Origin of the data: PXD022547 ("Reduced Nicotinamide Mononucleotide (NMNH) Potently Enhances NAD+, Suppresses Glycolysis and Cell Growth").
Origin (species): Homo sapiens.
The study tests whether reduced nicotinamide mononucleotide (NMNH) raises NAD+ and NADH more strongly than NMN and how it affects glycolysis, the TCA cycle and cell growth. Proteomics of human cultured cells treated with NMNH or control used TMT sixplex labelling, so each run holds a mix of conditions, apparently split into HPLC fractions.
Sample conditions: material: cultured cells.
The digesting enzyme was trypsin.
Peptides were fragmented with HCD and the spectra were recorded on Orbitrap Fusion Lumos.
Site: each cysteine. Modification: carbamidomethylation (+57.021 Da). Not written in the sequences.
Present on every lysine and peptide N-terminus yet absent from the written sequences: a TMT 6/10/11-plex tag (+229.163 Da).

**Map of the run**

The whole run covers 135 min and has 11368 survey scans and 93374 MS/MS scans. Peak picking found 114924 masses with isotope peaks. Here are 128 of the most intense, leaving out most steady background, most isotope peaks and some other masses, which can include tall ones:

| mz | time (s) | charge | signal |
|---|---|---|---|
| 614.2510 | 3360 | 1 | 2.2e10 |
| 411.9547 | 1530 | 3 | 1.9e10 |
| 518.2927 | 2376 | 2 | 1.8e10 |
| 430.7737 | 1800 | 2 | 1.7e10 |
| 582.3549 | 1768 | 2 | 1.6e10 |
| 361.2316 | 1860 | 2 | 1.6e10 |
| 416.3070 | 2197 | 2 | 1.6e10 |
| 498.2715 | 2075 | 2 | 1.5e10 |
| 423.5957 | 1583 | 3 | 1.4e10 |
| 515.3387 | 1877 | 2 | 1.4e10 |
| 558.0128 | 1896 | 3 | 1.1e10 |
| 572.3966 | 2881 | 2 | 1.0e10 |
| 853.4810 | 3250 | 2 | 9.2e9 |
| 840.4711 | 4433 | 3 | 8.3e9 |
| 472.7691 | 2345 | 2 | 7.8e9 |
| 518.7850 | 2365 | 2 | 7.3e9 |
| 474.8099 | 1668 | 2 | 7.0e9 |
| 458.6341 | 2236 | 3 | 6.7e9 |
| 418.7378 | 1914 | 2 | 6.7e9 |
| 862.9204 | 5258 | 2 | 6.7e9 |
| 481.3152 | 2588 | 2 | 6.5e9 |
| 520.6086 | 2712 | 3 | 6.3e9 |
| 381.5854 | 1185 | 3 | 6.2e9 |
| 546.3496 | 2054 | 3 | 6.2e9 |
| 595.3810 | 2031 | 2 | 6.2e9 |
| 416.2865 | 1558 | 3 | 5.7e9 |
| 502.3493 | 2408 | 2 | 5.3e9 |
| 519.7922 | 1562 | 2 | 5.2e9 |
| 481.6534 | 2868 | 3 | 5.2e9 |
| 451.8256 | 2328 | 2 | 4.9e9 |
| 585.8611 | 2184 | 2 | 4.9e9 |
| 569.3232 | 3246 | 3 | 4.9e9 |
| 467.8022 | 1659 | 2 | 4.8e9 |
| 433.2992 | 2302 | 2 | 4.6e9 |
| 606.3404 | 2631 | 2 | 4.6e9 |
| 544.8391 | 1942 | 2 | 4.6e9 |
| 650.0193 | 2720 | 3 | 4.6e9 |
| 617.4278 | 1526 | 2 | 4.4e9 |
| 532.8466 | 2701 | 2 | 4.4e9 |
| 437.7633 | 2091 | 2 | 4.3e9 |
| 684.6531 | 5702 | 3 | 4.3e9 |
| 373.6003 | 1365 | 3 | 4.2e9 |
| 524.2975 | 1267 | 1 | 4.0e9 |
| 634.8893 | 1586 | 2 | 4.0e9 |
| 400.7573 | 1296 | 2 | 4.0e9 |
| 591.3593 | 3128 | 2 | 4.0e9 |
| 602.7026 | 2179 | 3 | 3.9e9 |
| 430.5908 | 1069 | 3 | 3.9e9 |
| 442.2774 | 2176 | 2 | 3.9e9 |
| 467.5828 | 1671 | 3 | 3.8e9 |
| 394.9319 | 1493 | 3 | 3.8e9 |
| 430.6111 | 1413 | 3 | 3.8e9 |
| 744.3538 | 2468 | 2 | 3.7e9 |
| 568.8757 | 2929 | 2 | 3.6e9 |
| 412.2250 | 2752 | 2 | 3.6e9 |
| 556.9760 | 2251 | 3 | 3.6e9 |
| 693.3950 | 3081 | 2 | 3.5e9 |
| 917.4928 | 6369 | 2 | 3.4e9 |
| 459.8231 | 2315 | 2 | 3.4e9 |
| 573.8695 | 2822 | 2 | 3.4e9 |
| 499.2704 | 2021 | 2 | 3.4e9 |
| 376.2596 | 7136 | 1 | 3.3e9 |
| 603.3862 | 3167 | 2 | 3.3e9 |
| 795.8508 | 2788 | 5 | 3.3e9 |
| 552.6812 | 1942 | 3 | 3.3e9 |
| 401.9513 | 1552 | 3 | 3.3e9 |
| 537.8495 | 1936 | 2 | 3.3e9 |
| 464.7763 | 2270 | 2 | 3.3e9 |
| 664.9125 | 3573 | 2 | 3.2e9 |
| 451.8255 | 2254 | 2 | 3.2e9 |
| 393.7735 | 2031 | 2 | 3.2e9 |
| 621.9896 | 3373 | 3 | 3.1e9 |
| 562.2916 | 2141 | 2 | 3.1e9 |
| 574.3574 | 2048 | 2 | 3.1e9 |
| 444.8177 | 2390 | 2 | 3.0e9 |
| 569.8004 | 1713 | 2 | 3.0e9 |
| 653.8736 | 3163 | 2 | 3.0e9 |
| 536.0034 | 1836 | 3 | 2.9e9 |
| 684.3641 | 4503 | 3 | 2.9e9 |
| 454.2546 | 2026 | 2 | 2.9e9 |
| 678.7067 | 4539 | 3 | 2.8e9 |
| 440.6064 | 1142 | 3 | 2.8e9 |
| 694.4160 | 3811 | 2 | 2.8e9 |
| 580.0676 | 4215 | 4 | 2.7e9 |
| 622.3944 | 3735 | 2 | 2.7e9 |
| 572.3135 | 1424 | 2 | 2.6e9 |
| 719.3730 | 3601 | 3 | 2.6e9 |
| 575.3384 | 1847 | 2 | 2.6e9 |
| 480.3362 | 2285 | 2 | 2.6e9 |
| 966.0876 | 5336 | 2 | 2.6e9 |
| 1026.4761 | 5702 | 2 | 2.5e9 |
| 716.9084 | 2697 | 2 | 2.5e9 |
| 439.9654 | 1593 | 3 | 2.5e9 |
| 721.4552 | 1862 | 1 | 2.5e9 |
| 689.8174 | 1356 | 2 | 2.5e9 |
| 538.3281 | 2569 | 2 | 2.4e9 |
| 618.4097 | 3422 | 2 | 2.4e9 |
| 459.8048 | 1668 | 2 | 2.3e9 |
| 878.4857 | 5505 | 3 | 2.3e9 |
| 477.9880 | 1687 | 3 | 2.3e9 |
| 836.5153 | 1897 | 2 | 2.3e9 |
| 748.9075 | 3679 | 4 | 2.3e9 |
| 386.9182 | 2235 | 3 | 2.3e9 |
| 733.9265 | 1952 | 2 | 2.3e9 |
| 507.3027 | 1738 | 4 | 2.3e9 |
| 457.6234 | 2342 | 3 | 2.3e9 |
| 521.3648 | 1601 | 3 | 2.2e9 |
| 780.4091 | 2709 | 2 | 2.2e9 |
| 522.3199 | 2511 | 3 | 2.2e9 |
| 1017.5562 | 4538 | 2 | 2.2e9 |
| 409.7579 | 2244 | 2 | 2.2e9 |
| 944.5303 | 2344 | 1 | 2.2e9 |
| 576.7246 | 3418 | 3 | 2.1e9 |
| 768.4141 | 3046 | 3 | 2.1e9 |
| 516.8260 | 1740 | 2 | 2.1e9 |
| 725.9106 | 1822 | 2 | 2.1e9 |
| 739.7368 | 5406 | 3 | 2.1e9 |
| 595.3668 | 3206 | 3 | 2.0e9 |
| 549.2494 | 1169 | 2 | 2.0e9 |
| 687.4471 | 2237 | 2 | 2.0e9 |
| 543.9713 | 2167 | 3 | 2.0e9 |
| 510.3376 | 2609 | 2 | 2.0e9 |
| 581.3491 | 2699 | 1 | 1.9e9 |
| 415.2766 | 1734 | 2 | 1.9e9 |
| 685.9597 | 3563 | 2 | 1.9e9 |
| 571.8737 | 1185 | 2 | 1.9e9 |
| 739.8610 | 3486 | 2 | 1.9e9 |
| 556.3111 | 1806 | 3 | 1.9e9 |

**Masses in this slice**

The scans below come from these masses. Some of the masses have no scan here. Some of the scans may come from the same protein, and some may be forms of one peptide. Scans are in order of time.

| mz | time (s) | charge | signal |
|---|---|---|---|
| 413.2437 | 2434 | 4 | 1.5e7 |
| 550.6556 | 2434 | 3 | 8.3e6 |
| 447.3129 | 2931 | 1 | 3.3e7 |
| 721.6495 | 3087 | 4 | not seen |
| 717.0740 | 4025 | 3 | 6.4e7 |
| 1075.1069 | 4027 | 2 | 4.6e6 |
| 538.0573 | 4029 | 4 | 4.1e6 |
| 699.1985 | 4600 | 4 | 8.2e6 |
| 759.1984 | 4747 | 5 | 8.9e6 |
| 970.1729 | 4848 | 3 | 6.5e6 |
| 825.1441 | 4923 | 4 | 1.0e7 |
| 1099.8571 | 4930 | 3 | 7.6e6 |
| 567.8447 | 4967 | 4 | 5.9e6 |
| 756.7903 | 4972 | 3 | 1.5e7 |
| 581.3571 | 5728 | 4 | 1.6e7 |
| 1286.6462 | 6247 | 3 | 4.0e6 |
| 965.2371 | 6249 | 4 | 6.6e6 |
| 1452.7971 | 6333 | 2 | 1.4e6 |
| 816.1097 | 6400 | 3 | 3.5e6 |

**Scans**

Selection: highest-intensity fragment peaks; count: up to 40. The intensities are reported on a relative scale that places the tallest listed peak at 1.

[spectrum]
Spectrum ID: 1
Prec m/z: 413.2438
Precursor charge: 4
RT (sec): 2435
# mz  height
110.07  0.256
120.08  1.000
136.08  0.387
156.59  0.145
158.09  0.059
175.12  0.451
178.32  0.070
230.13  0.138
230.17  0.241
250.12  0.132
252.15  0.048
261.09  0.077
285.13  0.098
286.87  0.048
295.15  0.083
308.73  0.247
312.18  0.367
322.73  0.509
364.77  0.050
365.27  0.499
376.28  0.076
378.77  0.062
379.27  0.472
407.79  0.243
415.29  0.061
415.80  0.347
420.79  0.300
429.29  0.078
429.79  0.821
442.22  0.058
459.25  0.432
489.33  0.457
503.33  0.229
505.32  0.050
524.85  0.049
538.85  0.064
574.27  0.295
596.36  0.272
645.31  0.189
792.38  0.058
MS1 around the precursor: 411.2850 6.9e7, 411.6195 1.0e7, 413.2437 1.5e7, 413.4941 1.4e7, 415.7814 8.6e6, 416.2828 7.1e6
Best candidate: GKITFADFHR
Chance of being right: 99%
Competing matches: none close
From: Lysophosphatidylcholine acyltransferase 1 (LPCAT1, Q8NF37)
Explained peaks: immonium H at 110.07, immonium F at 120.08, y2++ at 156.59, y1-NH3 at 158.09, y1 at 175.12, y3++ at 230.13, tag ion at 230.17, int FH at 285.13, y2-NH3 at 295.15, y2 at 312.18, b2++ at 322.73, b3++ at 379.27, b4-H2O++ at 420.79, b4++ at 429.79, y3-NH3 at 442.22, y3 at 459.25, b5++ at 503.33, b6++ at 538.85, y4 at 574.27, b7++ at 596.36, y5 at 645.31, y6 at 792.38

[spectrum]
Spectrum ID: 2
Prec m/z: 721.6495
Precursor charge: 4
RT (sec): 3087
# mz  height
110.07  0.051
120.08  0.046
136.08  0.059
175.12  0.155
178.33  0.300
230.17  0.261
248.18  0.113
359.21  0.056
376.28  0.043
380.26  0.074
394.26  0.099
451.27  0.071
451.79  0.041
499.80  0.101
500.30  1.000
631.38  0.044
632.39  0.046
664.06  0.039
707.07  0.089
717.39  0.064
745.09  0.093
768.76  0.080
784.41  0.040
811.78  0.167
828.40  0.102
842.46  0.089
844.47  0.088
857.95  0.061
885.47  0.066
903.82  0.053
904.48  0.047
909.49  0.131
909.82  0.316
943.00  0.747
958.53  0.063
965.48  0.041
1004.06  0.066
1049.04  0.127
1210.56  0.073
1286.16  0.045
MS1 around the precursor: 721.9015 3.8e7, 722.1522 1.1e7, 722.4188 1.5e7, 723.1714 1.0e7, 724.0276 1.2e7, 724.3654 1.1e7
Best candidate: EAKPN[Deamidated]GIFKGSTAENAEYLR
Chance of being right: 98%
Competing matches: none close
From: Epidermal growth factor receptor (EGFR, P00533)
Explained peaks: immonium F at 120.08, immonium Y at 136.08, y1 at 175.12, tag ion at 230.17, b1 at 359.21, b3++ at 394.26, y3 at 451.27, b5++ at 500.30, b13+++ at 664.06, b14+++ at 707.07, parent-NH3++++ at 717.39, b15+++ at 745.09, b16+++ at 768.76, y12++ at 784.41, b17+++ at 811.78, y19+++ at 842.46, y13++ at 857.95, b19+++ at 903.82, y15++ at 943.00, y8 at 965.48, y17++ at 1049.04, y11 at 1210.56

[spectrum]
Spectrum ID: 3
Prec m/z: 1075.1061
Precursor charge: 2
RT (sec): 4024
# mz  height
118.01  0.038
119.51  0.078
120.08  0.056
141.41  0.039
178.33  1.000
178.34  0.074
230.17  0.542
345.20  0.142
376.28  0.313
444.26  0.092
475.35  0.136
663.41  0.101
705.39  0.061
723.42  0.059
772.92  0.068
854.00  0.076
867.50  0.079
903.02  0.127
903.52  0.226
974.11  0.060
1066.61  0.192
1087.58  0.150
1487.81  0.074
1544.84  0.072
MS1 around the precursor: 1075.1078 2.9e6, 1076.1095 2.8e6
Best candidate: DVFNKGYGFGMVK
Chance of being right: 99%
Competing matches: none close
From: Non-selective voltage-gated ion channel VDAC3 (VDAC3, Q9Y277)
Explained peaks: immonium F at 120.08, tag ion at 230.17, b1 at 345.20, y1 at 376.28, b2 at 444.26, y2 at 475.35, y4 at 663.41, b4 at 705.39, y6 at 867.50, y12++ at 903.02, y12++ M+1 at 903.52, parent-NH3++ at 1066.61, y8 at 1087.58

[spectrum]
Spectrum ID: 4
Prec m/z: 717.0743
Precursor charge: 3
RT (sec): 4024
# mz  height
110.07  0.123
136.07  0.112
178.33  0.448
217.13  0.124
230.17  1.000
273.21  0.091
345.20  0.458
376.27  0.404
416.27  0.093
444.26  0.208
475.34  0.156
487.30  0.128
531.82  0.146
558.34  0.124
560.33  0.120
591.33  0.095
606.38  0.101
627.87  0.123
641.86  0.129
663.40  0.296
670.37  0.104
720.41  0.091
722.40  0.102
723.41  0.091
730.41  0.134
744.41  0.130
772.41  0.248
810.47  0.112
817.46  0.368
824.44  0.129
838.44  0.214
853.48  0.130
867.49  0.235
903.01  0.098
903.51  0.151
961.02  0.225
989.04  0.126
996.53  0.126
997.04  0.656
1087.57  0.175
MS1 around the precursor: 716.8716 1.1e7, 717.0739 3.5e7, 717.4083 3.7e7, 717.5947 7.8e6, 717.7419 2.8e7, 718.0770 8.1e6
The same neutral mass as scan 3, in a different charge state and at about the same time. Recurring here: scan 3's b1, b2, y1, y2, y4, y6, y8 and y12++.
Best candidate: DVFNKGYGFGMVK
Chance of being right: 99%
Competing matches: none close
From: Non-selective voltage-gated ion channel VDAC3 (VDAC3, Q9Y277)
Explained peaks: immonium Y at 136.07, tag ion at 230.17, b1 at 345.20, y1 at 376.27, a2 at 416.27, b2 at 444.26, y2 at 475.34, b5++ at 531.82, b6++ at 560.33, b3 at 591.33, y3 at 606.38, b7++ at 641.86, y4 at 663.40, b8++ at 670.37, b10++ at 772.41, y5 at 810.47, y11++ at 853.48, y6 at 867.49, y12++ at 903.01, y12++ M+1 at 903.51, y8 at 1087.57

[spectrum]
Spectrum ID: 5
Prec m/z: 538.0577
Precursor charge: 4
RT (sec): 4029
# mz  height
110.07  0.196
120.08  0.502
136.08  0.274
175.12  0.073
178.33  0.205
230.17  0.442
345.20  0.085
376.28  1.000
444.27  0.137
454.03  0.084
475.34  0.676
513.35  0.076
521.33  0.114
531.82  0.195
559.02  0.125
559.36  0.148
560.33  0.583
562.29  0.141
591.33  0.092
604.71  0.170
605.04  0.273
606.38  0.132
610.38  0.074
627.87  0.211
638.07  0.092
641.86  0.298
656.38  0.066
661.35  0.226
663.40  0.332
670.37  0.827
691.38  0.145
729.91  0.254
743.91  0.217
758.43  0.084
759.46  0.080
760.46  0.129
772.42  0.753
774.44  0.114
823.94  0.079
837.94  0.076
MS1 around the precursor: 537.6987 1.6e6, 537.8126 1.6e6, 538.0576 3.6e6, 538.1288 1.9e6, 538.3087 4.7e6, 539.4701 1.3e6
The same neutral mass as scan 4, in a different charge state and at about the same time. Recurring here: scan 4's b6++, b7++, b8++, b10++, y1, y2, y3 and y4.
Best candidate: DVFNKGYGFGMVK
Chance of being right: 99%
Competing matches: none close
From: Non-selective voltage-gated ion channel VDAC3 (VDAC3, Q9Y277)
Explained peaks: immonium F at 120.08, immonium Y at 136.08, tag ion at 230.17, b1 at 345.20, y1 at 376.28, b2 at 444.27, y2 at 475.34, b5++ at 531.82, b6++ at 560.33, b3 at 591.33, y3 at 606.38, b7++ at 641.86, y4 at 663.40, b8++ at 670.37, b9++ at 743.91, b10++ at 772.42, b11++ at 837.94

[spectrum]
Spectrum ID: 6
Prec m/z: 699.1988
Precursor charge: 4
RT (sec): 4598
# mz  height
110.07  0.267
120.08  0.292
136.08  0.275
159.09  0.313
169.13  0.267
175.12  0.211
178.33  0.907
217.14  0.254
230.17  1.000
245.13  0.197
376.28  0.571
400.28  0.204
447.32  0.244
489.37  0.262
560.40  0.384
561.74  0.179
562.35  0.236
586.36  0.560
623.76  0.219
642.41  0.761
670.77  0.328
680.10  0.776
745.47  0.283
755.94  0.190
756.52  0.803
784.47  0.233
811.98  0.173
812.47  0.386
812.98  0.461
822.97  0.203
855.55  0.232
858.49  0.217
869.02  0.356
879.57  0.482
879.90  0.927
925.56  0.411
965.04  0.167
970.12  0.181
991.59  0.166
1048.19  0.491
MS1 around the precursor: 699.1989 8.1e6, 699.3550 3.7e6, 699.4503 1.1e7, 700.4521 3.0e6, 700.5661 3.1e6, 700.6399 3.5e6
Best candidate: GLWIPEGEKVKIPVAIK
Chance of being right: 99%
Competing matches: none close
From: Epidermal growth factor receptor (EGFR, P00533)
Explained peaks: immonium W at 159.09, tag ion at 230.17, y1 at 376.28, b2 at 400.28, y2 at 489.37, y3 at 560.40, y9+++ at 561.74, b3 at 586.36, y11+++ at 623.76, b11+++ at 642.41, b12+++ at 680.10, b14+++ at 745.47, y5 at 756.52, b10++ at 784.47, b6 at 925.56, y13++ at 1048.19

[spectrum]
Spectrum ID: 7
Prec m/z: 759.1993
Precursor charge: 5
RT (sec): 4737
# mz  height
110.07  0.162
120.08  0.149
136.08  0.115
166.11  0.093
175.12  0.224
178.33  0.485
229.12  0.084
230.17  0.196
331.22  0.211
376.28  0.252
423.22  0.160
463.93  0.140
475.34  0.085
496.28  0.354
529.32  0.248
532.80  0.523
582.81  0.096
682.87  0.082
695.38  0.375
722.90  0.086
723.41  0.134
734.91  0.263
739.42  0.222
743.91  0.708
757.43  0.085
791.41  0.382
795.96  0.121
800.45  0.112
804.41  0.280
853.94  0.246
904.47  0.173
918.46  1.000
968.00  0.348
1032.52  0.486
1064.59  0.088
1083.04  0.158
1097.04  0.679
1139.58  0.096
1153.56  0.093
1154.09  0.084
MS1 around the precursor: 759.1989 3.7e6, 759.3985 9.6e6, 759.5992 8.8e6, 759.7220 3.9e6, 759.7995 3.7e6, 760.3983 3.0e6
Best candidate: ALDFDISETRTEVEVEELPPIDHGIPITDRR
Chance of being right: 90%
Competing matches: none close
From: Protein IMPACT (IMPACT, Q9P2X3)
Explained peaks: immonium H at 110.07, immonium F at 120.08, y2++ at 166.11, y1 at 175.12, int LD at 229.12, tag ion at 230.17, y2 at 331.22, int PPID at 423.22, y12+++ at 463.93, y13+++ at 496.28, b3 at 529.32, y9++ at 532.80, y12++ at 695.38, y13-H2O++ at 734.91, y6-H2O at 739.42, y13++ at 743.91, y6 at 757.43, b5 at 791.41, y14++ at 800.45, b12++ at 804.41, b13++ at 853.94, b14++ at 918.46, b15++ at 968.00, b16++ at 1032.52, b17++ at 1097.04

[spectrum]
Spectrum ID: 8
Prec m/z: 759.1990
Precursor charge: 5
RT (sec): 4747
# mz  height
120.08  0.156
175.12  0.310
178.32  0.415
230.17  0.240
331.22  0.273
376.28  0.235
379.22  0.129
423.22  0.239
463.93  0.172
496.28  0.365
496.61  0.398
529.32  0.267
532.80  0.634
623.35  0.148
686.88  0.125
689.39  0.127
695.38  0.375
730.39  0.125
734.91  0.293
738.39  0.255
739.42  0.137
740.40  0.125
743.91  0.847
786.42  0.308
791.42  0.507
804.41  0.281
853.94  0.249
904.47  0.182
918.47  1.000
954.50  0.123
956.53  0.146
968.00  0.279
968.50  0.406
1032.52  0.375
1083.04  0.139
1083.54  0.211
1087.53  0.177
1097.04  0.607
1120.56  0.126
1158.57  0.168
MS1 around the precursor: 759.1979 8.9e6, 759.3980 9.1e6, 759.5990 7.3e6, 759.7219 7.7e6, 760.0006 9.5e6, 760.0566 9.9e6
The same precursor as scan 7 and at about the same time. The peaks in common include that scan's b17++, y1, y2, y9++, y12++, y12+++, y13++ and y13+++.
Best candidate: ALDFDISETRTEVEVEELPPIDHGIPITDRR
Chance of being right: 99%
Competing matches: none close
From: Protein IMPACT (IMPACT, Q9P2X3)
Explained peaks: immonium F at 120.08, y1 at 175.12, tag ion at 230.17, y2 at 331.22, y6++ at 379.22, int PPID at 423.22, y12+++ at 463.93, y13+++ at 496.28, y13+++ M+1 at 496.61, b3 at 529.32, y9++ at 532.80, y12-NH3++ at 686.88, y12++ at 695.38, y13-H2O++ at 734.91, y6-H2O at 739.42, y6-NH3 at 740.40, y13++ at 743.91, b5 at 791.42, b12++ at 804.41, b13++ at 853.94, b14++ at 918.47, b15++ at 968.00, b15++ M+1 at 968.50, b16++ at 1032.52, b17++ at 1097.04

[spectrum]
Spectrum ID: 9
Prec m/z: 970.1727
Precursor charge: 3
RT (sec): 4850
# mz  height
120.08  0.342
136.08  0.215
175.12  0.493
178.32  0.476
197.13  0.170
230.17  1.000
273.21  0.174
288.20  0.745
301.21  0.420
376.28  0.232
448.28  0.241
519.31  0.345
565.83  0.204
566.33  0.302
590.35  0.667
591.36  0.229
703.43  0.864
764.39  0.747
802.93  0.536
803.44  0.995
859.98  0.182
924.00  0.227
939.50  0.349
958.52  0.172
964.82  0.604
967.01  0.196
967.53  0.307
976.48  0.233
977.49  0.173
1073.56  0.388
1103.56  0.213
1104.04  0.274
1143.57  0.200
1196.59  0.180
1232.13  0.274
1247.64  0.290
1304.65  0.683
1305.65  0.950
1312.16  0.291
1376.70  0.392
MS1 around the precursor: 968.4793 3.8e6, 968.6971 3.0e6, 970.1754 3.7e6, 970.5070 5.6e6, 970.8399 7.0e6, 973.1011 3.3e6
Best candidate: AFAALPSSRPVYDIQSPDFAEELR
Chance of being right: 90%
Competing matches: none close
From: Protein scribble homolog (SCRIB, Q14160)
Explained peaks: immonium F at 120.08, immonium Y at 136.08, y1 at 175.12, int PV at 197.13, tag ion at 230.17, a1 at 273.21, y2 at 288.20, b1 at 301.21, b2 at 448.28, b3 at 519.31, b9++ at 565.83, b4 at 590.35, b5 at 703.43, y6 at 764.39, b13++ at 802.93, b13++ M+1 at 803.44, b16-NH3++ at 958.52, b16++ at 967.01, y8 at 976.48, y11 at 1304.65, y11 M+1 at 1305.65

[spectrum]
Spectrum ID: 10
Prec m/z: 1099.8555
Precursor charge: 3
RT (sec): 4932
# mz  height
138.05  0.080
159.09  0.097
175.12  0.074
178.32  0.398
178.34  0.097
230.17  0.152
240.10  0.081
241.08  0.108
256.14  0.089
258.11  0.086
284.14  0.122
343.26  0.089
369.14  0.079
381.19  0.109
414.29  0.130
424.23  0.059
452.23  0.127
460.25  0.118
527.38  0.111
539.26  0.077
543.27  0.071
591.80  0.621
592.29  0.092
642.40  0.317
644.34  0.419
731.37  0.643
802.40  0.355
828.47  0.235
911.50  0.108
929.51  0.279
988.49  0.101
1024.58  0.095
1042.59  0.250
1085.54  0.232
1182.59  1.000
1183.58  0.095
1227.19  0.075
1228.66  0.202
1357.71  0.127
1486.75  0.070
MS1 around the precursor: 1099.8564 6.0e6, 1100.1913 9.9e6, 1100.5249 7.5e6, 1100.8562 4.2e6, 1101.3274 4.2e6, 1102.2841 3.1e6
Best candidate: LALDGETLGEEEQEDEQPPWASPSPTSR
Chance of being right: 99%
Competing matches: none close
From: Protein scribble homolog (SCRIB, Q14160)
Explained peaks: immonium W at 159.09, y1 at 175.12, tag ion at 230.17, int EQ-H2O at 240.10, int PW-CO at 256.14, int EQ at 258.11, int PW at 284.14, b1 at 343.26, int PPW at 381.19, b2 at 414.29, int PPWA at 452.23, y4 at 460.25, b3 at 527.38, int PPWAS at 539.26, y10++ at 543.27, y11++ at 591.80, b4 at 642.40, y6 at 644.34, y7 at 731.37, y8 at 802.40, b6 at 828.47, b7-H2O at 911.50, b7 at 929.51, y9 at 988.49, b8-H2O at 1024.58, b8 at 1042.59, y10 at 1085.54, y11 at 1182.59, b10 at 1228.66, b11 at 1357.71, b12 at 1486.75

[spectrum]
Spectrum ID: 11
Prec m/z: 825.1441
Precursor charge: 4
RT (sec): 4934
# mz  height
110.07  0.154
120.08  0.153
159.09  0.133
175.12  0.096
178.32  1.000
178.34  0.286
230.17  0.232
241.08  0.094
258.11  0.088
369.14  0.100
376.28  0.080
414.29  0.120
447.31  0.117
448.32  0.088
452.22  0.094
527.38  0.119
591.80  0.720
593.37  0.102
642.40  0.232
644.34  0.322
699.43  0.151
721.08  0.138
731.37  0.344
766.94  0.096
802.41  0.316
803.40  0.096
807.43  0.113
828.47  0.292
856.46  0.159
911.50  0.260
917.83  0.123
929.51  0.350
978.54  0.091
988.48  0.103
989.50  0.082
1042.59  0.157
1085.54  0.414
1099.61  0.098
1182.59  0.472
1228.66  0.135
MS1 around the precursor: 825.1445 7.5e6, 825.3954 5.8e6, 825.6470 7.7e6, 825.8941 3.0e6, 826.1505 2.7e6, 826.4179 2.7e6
Same neutral mass as scan 10, at another charge and at about the same time. The peaks in common include that scan's y1, y6, y7, y8, y9, y10, y11 and y11++.
Best candidate: LALDGETLGEEEQEDEQPPWASPSPTSR
Chance of being right: 99%
Competing matches: none close
From: Protein scribble homolog (SCRIB, Q14160)
Explained peaks: immonium W at 159.09, y1 at 175.12, tag ion at 230.17, int EQ at 258.11, b2 at 414.29, b3 at 527.38, y11++ at 591.80, b4 at 642.40, y6 at 644.34, b5 at 699.43, y7 at 731.37, y8 at 802.41, b6 at 828.47, b7-H2O at 911.50, b7 at 929.51, y9 at 988.48, b8 at 1042.59, y10 at 1085.54, b9 at 1099.61, y11 at 1182.59, b10 at 1228.66

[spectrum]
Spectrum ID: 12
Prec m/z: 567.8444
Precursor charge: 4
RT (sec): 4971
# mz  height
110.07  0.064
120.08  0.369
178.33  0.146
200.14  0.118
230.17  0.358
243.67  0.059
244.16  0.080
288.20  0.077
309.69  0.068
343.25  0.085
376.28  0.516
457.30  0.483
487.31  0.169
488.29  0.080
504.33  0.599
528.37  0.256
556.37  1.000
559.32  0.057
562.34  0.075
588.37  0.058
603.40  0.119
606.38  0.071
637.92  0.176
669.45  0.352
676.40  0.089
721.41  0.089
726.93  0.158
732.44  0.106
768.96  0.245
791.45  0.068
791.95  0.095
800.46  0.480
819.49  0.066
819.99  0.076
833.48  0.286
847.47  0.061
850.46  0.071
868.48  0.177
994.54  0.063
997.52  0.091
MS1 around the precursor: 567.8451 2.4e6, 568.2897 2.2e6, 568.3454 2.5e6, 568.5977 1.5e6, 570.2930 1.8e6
Best candidate: LNVIFTKFDEVQK
Chance of being right: 99%
Competing matches: none close
From: Isoform 2 of CLIP-associating protein 1 (CLASP1, Q7Z460-2) (or a close relative)
Explained peaks: immonium F at 120.08, tag ion at 230.17, y2-NH3++ at 244.16, b1 at 343.25, y1 at 376.28, b2 at 457.30, y2-NH3 at 487.31, y2 at 504.33, a3 at 528.37, b3 at 556.37, int FTK-H2O at 588.37, y3 at 603.40, int FTK at 606.38, b7++ at 637.92, b4 at 669.45, y7++ at 676.40, int TKFD at 721.41, y8++ at 726.93, y4 at 732.44, b9++ at 768.96, y9-H2O++ at 791.45, y9-NH3++ at 791.95, y9++ at 800.46, b10++ at 833.48, y5 at 847.47, y6 at 994.54

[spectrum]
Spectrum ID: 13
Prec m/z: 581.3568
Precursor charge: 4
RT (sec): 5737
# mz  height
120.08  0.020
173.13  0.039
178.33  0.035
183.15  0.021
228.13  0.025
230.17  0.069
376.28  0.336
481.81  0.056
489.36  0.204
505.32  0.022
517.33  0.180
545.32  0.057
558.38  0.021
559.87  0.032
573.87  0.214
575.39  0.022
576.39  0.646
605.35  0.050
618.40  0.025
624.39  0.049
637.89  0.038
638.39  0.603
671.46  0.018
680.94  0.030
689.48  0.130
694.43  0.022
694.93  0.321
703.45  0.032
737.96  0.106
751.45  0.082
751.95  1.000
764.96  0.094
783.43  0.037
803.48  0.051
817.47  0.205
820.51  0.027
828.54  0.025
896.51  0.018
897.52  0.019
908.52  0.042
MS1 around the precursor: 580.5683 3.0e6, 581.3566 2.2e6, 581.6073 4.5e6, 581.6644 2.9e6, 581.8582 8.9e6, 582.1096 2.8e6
Best candidate: FLDKALELNMLSLK
Chance of being right: 99%
Competing matches: none close
From: Phosphoserine aminotransferase (PSAT1, Q9Y617)
Explained peaks: immonium F at 120.08, int LN at 228.13, tag ion at 230.17, y1 at 376.28, b4++ at 481.81, y2 at 489.36, b5++ at 517.33, y3-H2O at 558.38, b6++ at 573.87, y3 at 576.39, b3 at 605.35, b7++ at 638.39, y4-H2O at 671.46, y4 at 689.48, b8++ at 694.93, b9++ at 751.95, b10++ at 817.47, y5 at 820.51, b12-H2O++ at 908.52

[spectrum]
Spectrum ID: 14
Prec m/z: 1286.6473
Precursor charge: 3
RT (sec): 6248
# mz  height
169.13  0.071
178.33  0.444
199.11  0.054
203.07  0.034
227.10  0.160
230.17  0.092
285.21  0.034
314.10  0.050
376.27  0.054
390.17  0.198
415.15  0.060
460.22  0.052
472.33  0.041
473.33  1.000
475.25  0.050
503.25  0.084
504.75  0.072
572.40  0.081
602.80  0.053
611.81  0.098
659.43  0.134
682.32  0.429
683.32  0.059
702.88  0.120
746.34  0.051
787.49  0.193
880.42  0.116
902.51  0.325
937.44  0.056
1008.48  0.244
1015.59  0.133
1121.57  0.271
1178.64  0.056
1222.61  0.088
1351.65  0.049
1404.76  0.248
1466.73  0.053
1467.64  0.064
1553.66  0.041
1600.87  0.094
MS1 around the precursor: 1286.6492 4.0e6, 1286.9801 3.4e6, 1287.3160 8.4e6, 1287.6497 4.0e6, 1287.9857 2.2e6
Best candidate: YSSDPTGALTEDSIDDTFLPVPEYIN[Deamidated]QSVPK
Chance of being right: 98%
Competing matches: none close
From: Epidermal growth factor receptor (EGFR, P00533)
Explained peaks: int PT at 199.11, int SD at 203.07, int PE at 227.10, tag ion at 230.17, y1 at 376.27, int PEY at 390.17, y2 at 473.33, int PEYI at 503.25, y3 at 572.40, y4 at 659.43, b4 at 682.32, y10++ at 702.88, int PEYIN[Deamidated]Q at 746.34, y5 at 787.49, b6 at 880.42, y6 at 902.51, b7 at 937.44, b8 at 1008.48, y7 at 1015.59, b9 at 1121.57, b10 at 1222.61, b11 at 1351.65, y10 at 1404.76, y12 at 1600.87

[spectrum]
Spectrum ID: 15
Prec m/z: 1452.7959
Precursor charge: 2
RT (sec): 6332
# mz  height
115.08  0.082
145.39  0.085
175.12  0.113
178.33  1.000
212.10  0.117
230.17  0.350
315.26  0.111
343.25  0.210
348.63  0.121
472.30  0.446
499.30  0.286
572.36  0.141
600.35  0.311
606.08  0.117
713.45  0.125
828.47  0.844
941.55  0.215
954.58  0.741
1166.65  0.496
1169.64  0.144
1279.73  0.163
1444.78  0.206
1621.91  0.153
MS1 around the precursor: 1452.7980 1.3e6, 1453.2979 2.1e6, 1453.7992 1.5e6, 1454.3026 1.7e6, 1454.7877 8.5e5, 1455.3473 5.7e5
Best candidate: LEQLDLGGNDLEVLPDTLGALPNLR
Chance of being right: 99%
Competing matches: none close
From: Protein scribble homolog (SCRIB, Q14160)
Explained peaks: y1 at 175.12, int PN at 212.10, tag ion at 230.17, a1 at 315.26, b1 at 343.25, b2 at 472.30, y4 at 499.30, a3 at 572.36, b3 at 600.35, b4 at 713.45, b5 at 828.47, b6 at 941.55, y9 at 954.58, y11 at 1166.65, b9 at 1169.64, y12 at 1279.73

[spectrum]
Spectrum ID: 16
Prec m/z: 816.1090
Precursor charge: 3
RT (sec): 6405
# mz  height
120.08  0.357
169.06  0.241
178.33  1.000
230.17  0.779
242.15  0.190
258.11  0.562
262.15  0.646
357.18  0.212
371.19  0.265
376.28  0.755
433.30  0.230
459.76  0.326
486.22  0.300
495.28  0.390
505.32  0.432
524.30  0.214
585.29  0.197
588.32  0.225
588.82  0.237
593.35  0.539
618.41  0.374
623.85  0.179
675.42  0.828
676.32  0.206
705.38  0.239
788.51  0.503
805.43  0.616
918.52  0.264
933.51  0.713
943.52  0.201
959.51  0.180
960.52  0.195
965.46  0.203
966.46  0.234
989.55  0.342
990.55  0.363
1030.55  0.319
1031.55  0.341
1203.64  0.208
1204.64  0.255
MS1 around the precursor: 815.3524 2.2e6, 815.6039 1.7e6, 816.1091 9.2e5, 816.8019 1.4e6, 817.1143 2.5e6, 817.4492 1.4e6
Best candidate: VLSTSTDLEAAVADALLLGDSR
Chance of being right: 60%
Competing matches: none close
From: Isoform 2 of CLIP-associating protein 1 (CLASP1, Q7Z460-2) (or a close relative), if the peptide is right
Explained peaks: tag ion at 230.17, y2 at 262.15, b7 at 933.51, y9 at 959.51, y9 M+1 at 960.52, y10 at 1030.55, y10 M+1 at 1031.55

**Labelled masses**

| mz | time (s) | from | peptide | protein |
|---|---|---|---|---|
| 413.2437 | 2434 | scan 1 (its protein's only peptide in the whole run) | GKITFADFHR | LPCAT1 (rests on one peptide) |
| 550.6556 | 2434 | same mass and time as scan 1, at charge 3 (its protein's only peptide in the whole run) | GKITFADFHR | LPCAT1 (rests on one peptide) |
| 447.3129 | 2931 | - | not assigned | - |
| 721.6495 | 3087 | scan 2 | EAKPN[Deamidated]GIFKGSTAENAEYLR | EGFR |
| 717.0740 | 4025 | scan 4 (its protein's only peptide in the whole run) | DVFNKGYGFGMVK | VDAC3 (rests on one peptide) |
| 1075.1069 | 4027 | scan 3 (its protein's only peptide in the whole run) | DVFNKGYGFGMVK | VDAC3 (rests on one peptide) |
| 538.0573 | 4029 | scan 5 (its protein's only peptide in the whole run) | DVFNKGYGFGMVK | VDAC3 (rests on one peptide) |
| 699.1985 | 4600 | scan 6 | GLWIPEGEKVKIPVAIK | EGFR |
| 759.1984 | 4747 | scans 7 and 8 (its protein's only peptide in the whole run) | ALDFDISETRTEVEVEELPPIDHGIPITDRR | IMPACT (rests on one peptide) |
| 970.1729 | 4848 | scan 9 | AFAALPSSRPVYDIQSPDFAEELR | SCRIB |
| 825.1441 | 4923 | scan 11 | LALDGETLGEEEQEDEQPPWASPSPTSR | SCRIB |
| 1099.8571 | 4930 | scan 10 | LALDGETLGEEEQEDEQPPWASPSPTSR | SCRIB |
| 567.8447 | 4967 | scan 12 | LNVIFTKFDEVQK | CLASP1 (or a close relative) |
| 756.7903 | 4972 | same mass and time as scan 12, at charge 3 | LNVIFTKFDEVQK | CLASP1 (or a close relative) |
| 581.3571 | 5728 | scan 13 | FLDKALELNMLSLK | PSAT1 |
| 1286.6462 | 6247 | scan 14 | YSSDPTGALTEDSIDDTFLPVPEYIN[Deamidated]QSVPK | EGFR |
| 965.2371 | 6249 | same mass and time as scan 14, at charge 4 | YSSDPTGALTEDSIDDTFLPVPEYIN[Deamidated]QSVPK | EGFR |
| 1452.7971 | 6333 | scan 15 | LEQLDLGGNDLEVLPDTLGALPNLR | SCRIB |
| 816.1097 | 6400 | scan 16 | VLSTSTDLEAAVADALLLGDSR (uncertain) | CLASP1 (or a close relative), if the peptide is right |

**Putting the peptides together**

- Scans 2, 6 and 14: 3 peptides of Epidermal growth factor receptor (EGFR, P00533). These scans cover residues 729-745, 1069-1099 and 1180-1199 of its 1210 residues.
- Scans 9, 10, 11 and 15: 3 peptides of Protein scribble homolog (SCRIB, Q14160). These scans cover residues 176-200, 1416-1443 and 1576-1599 of its 1655 residues.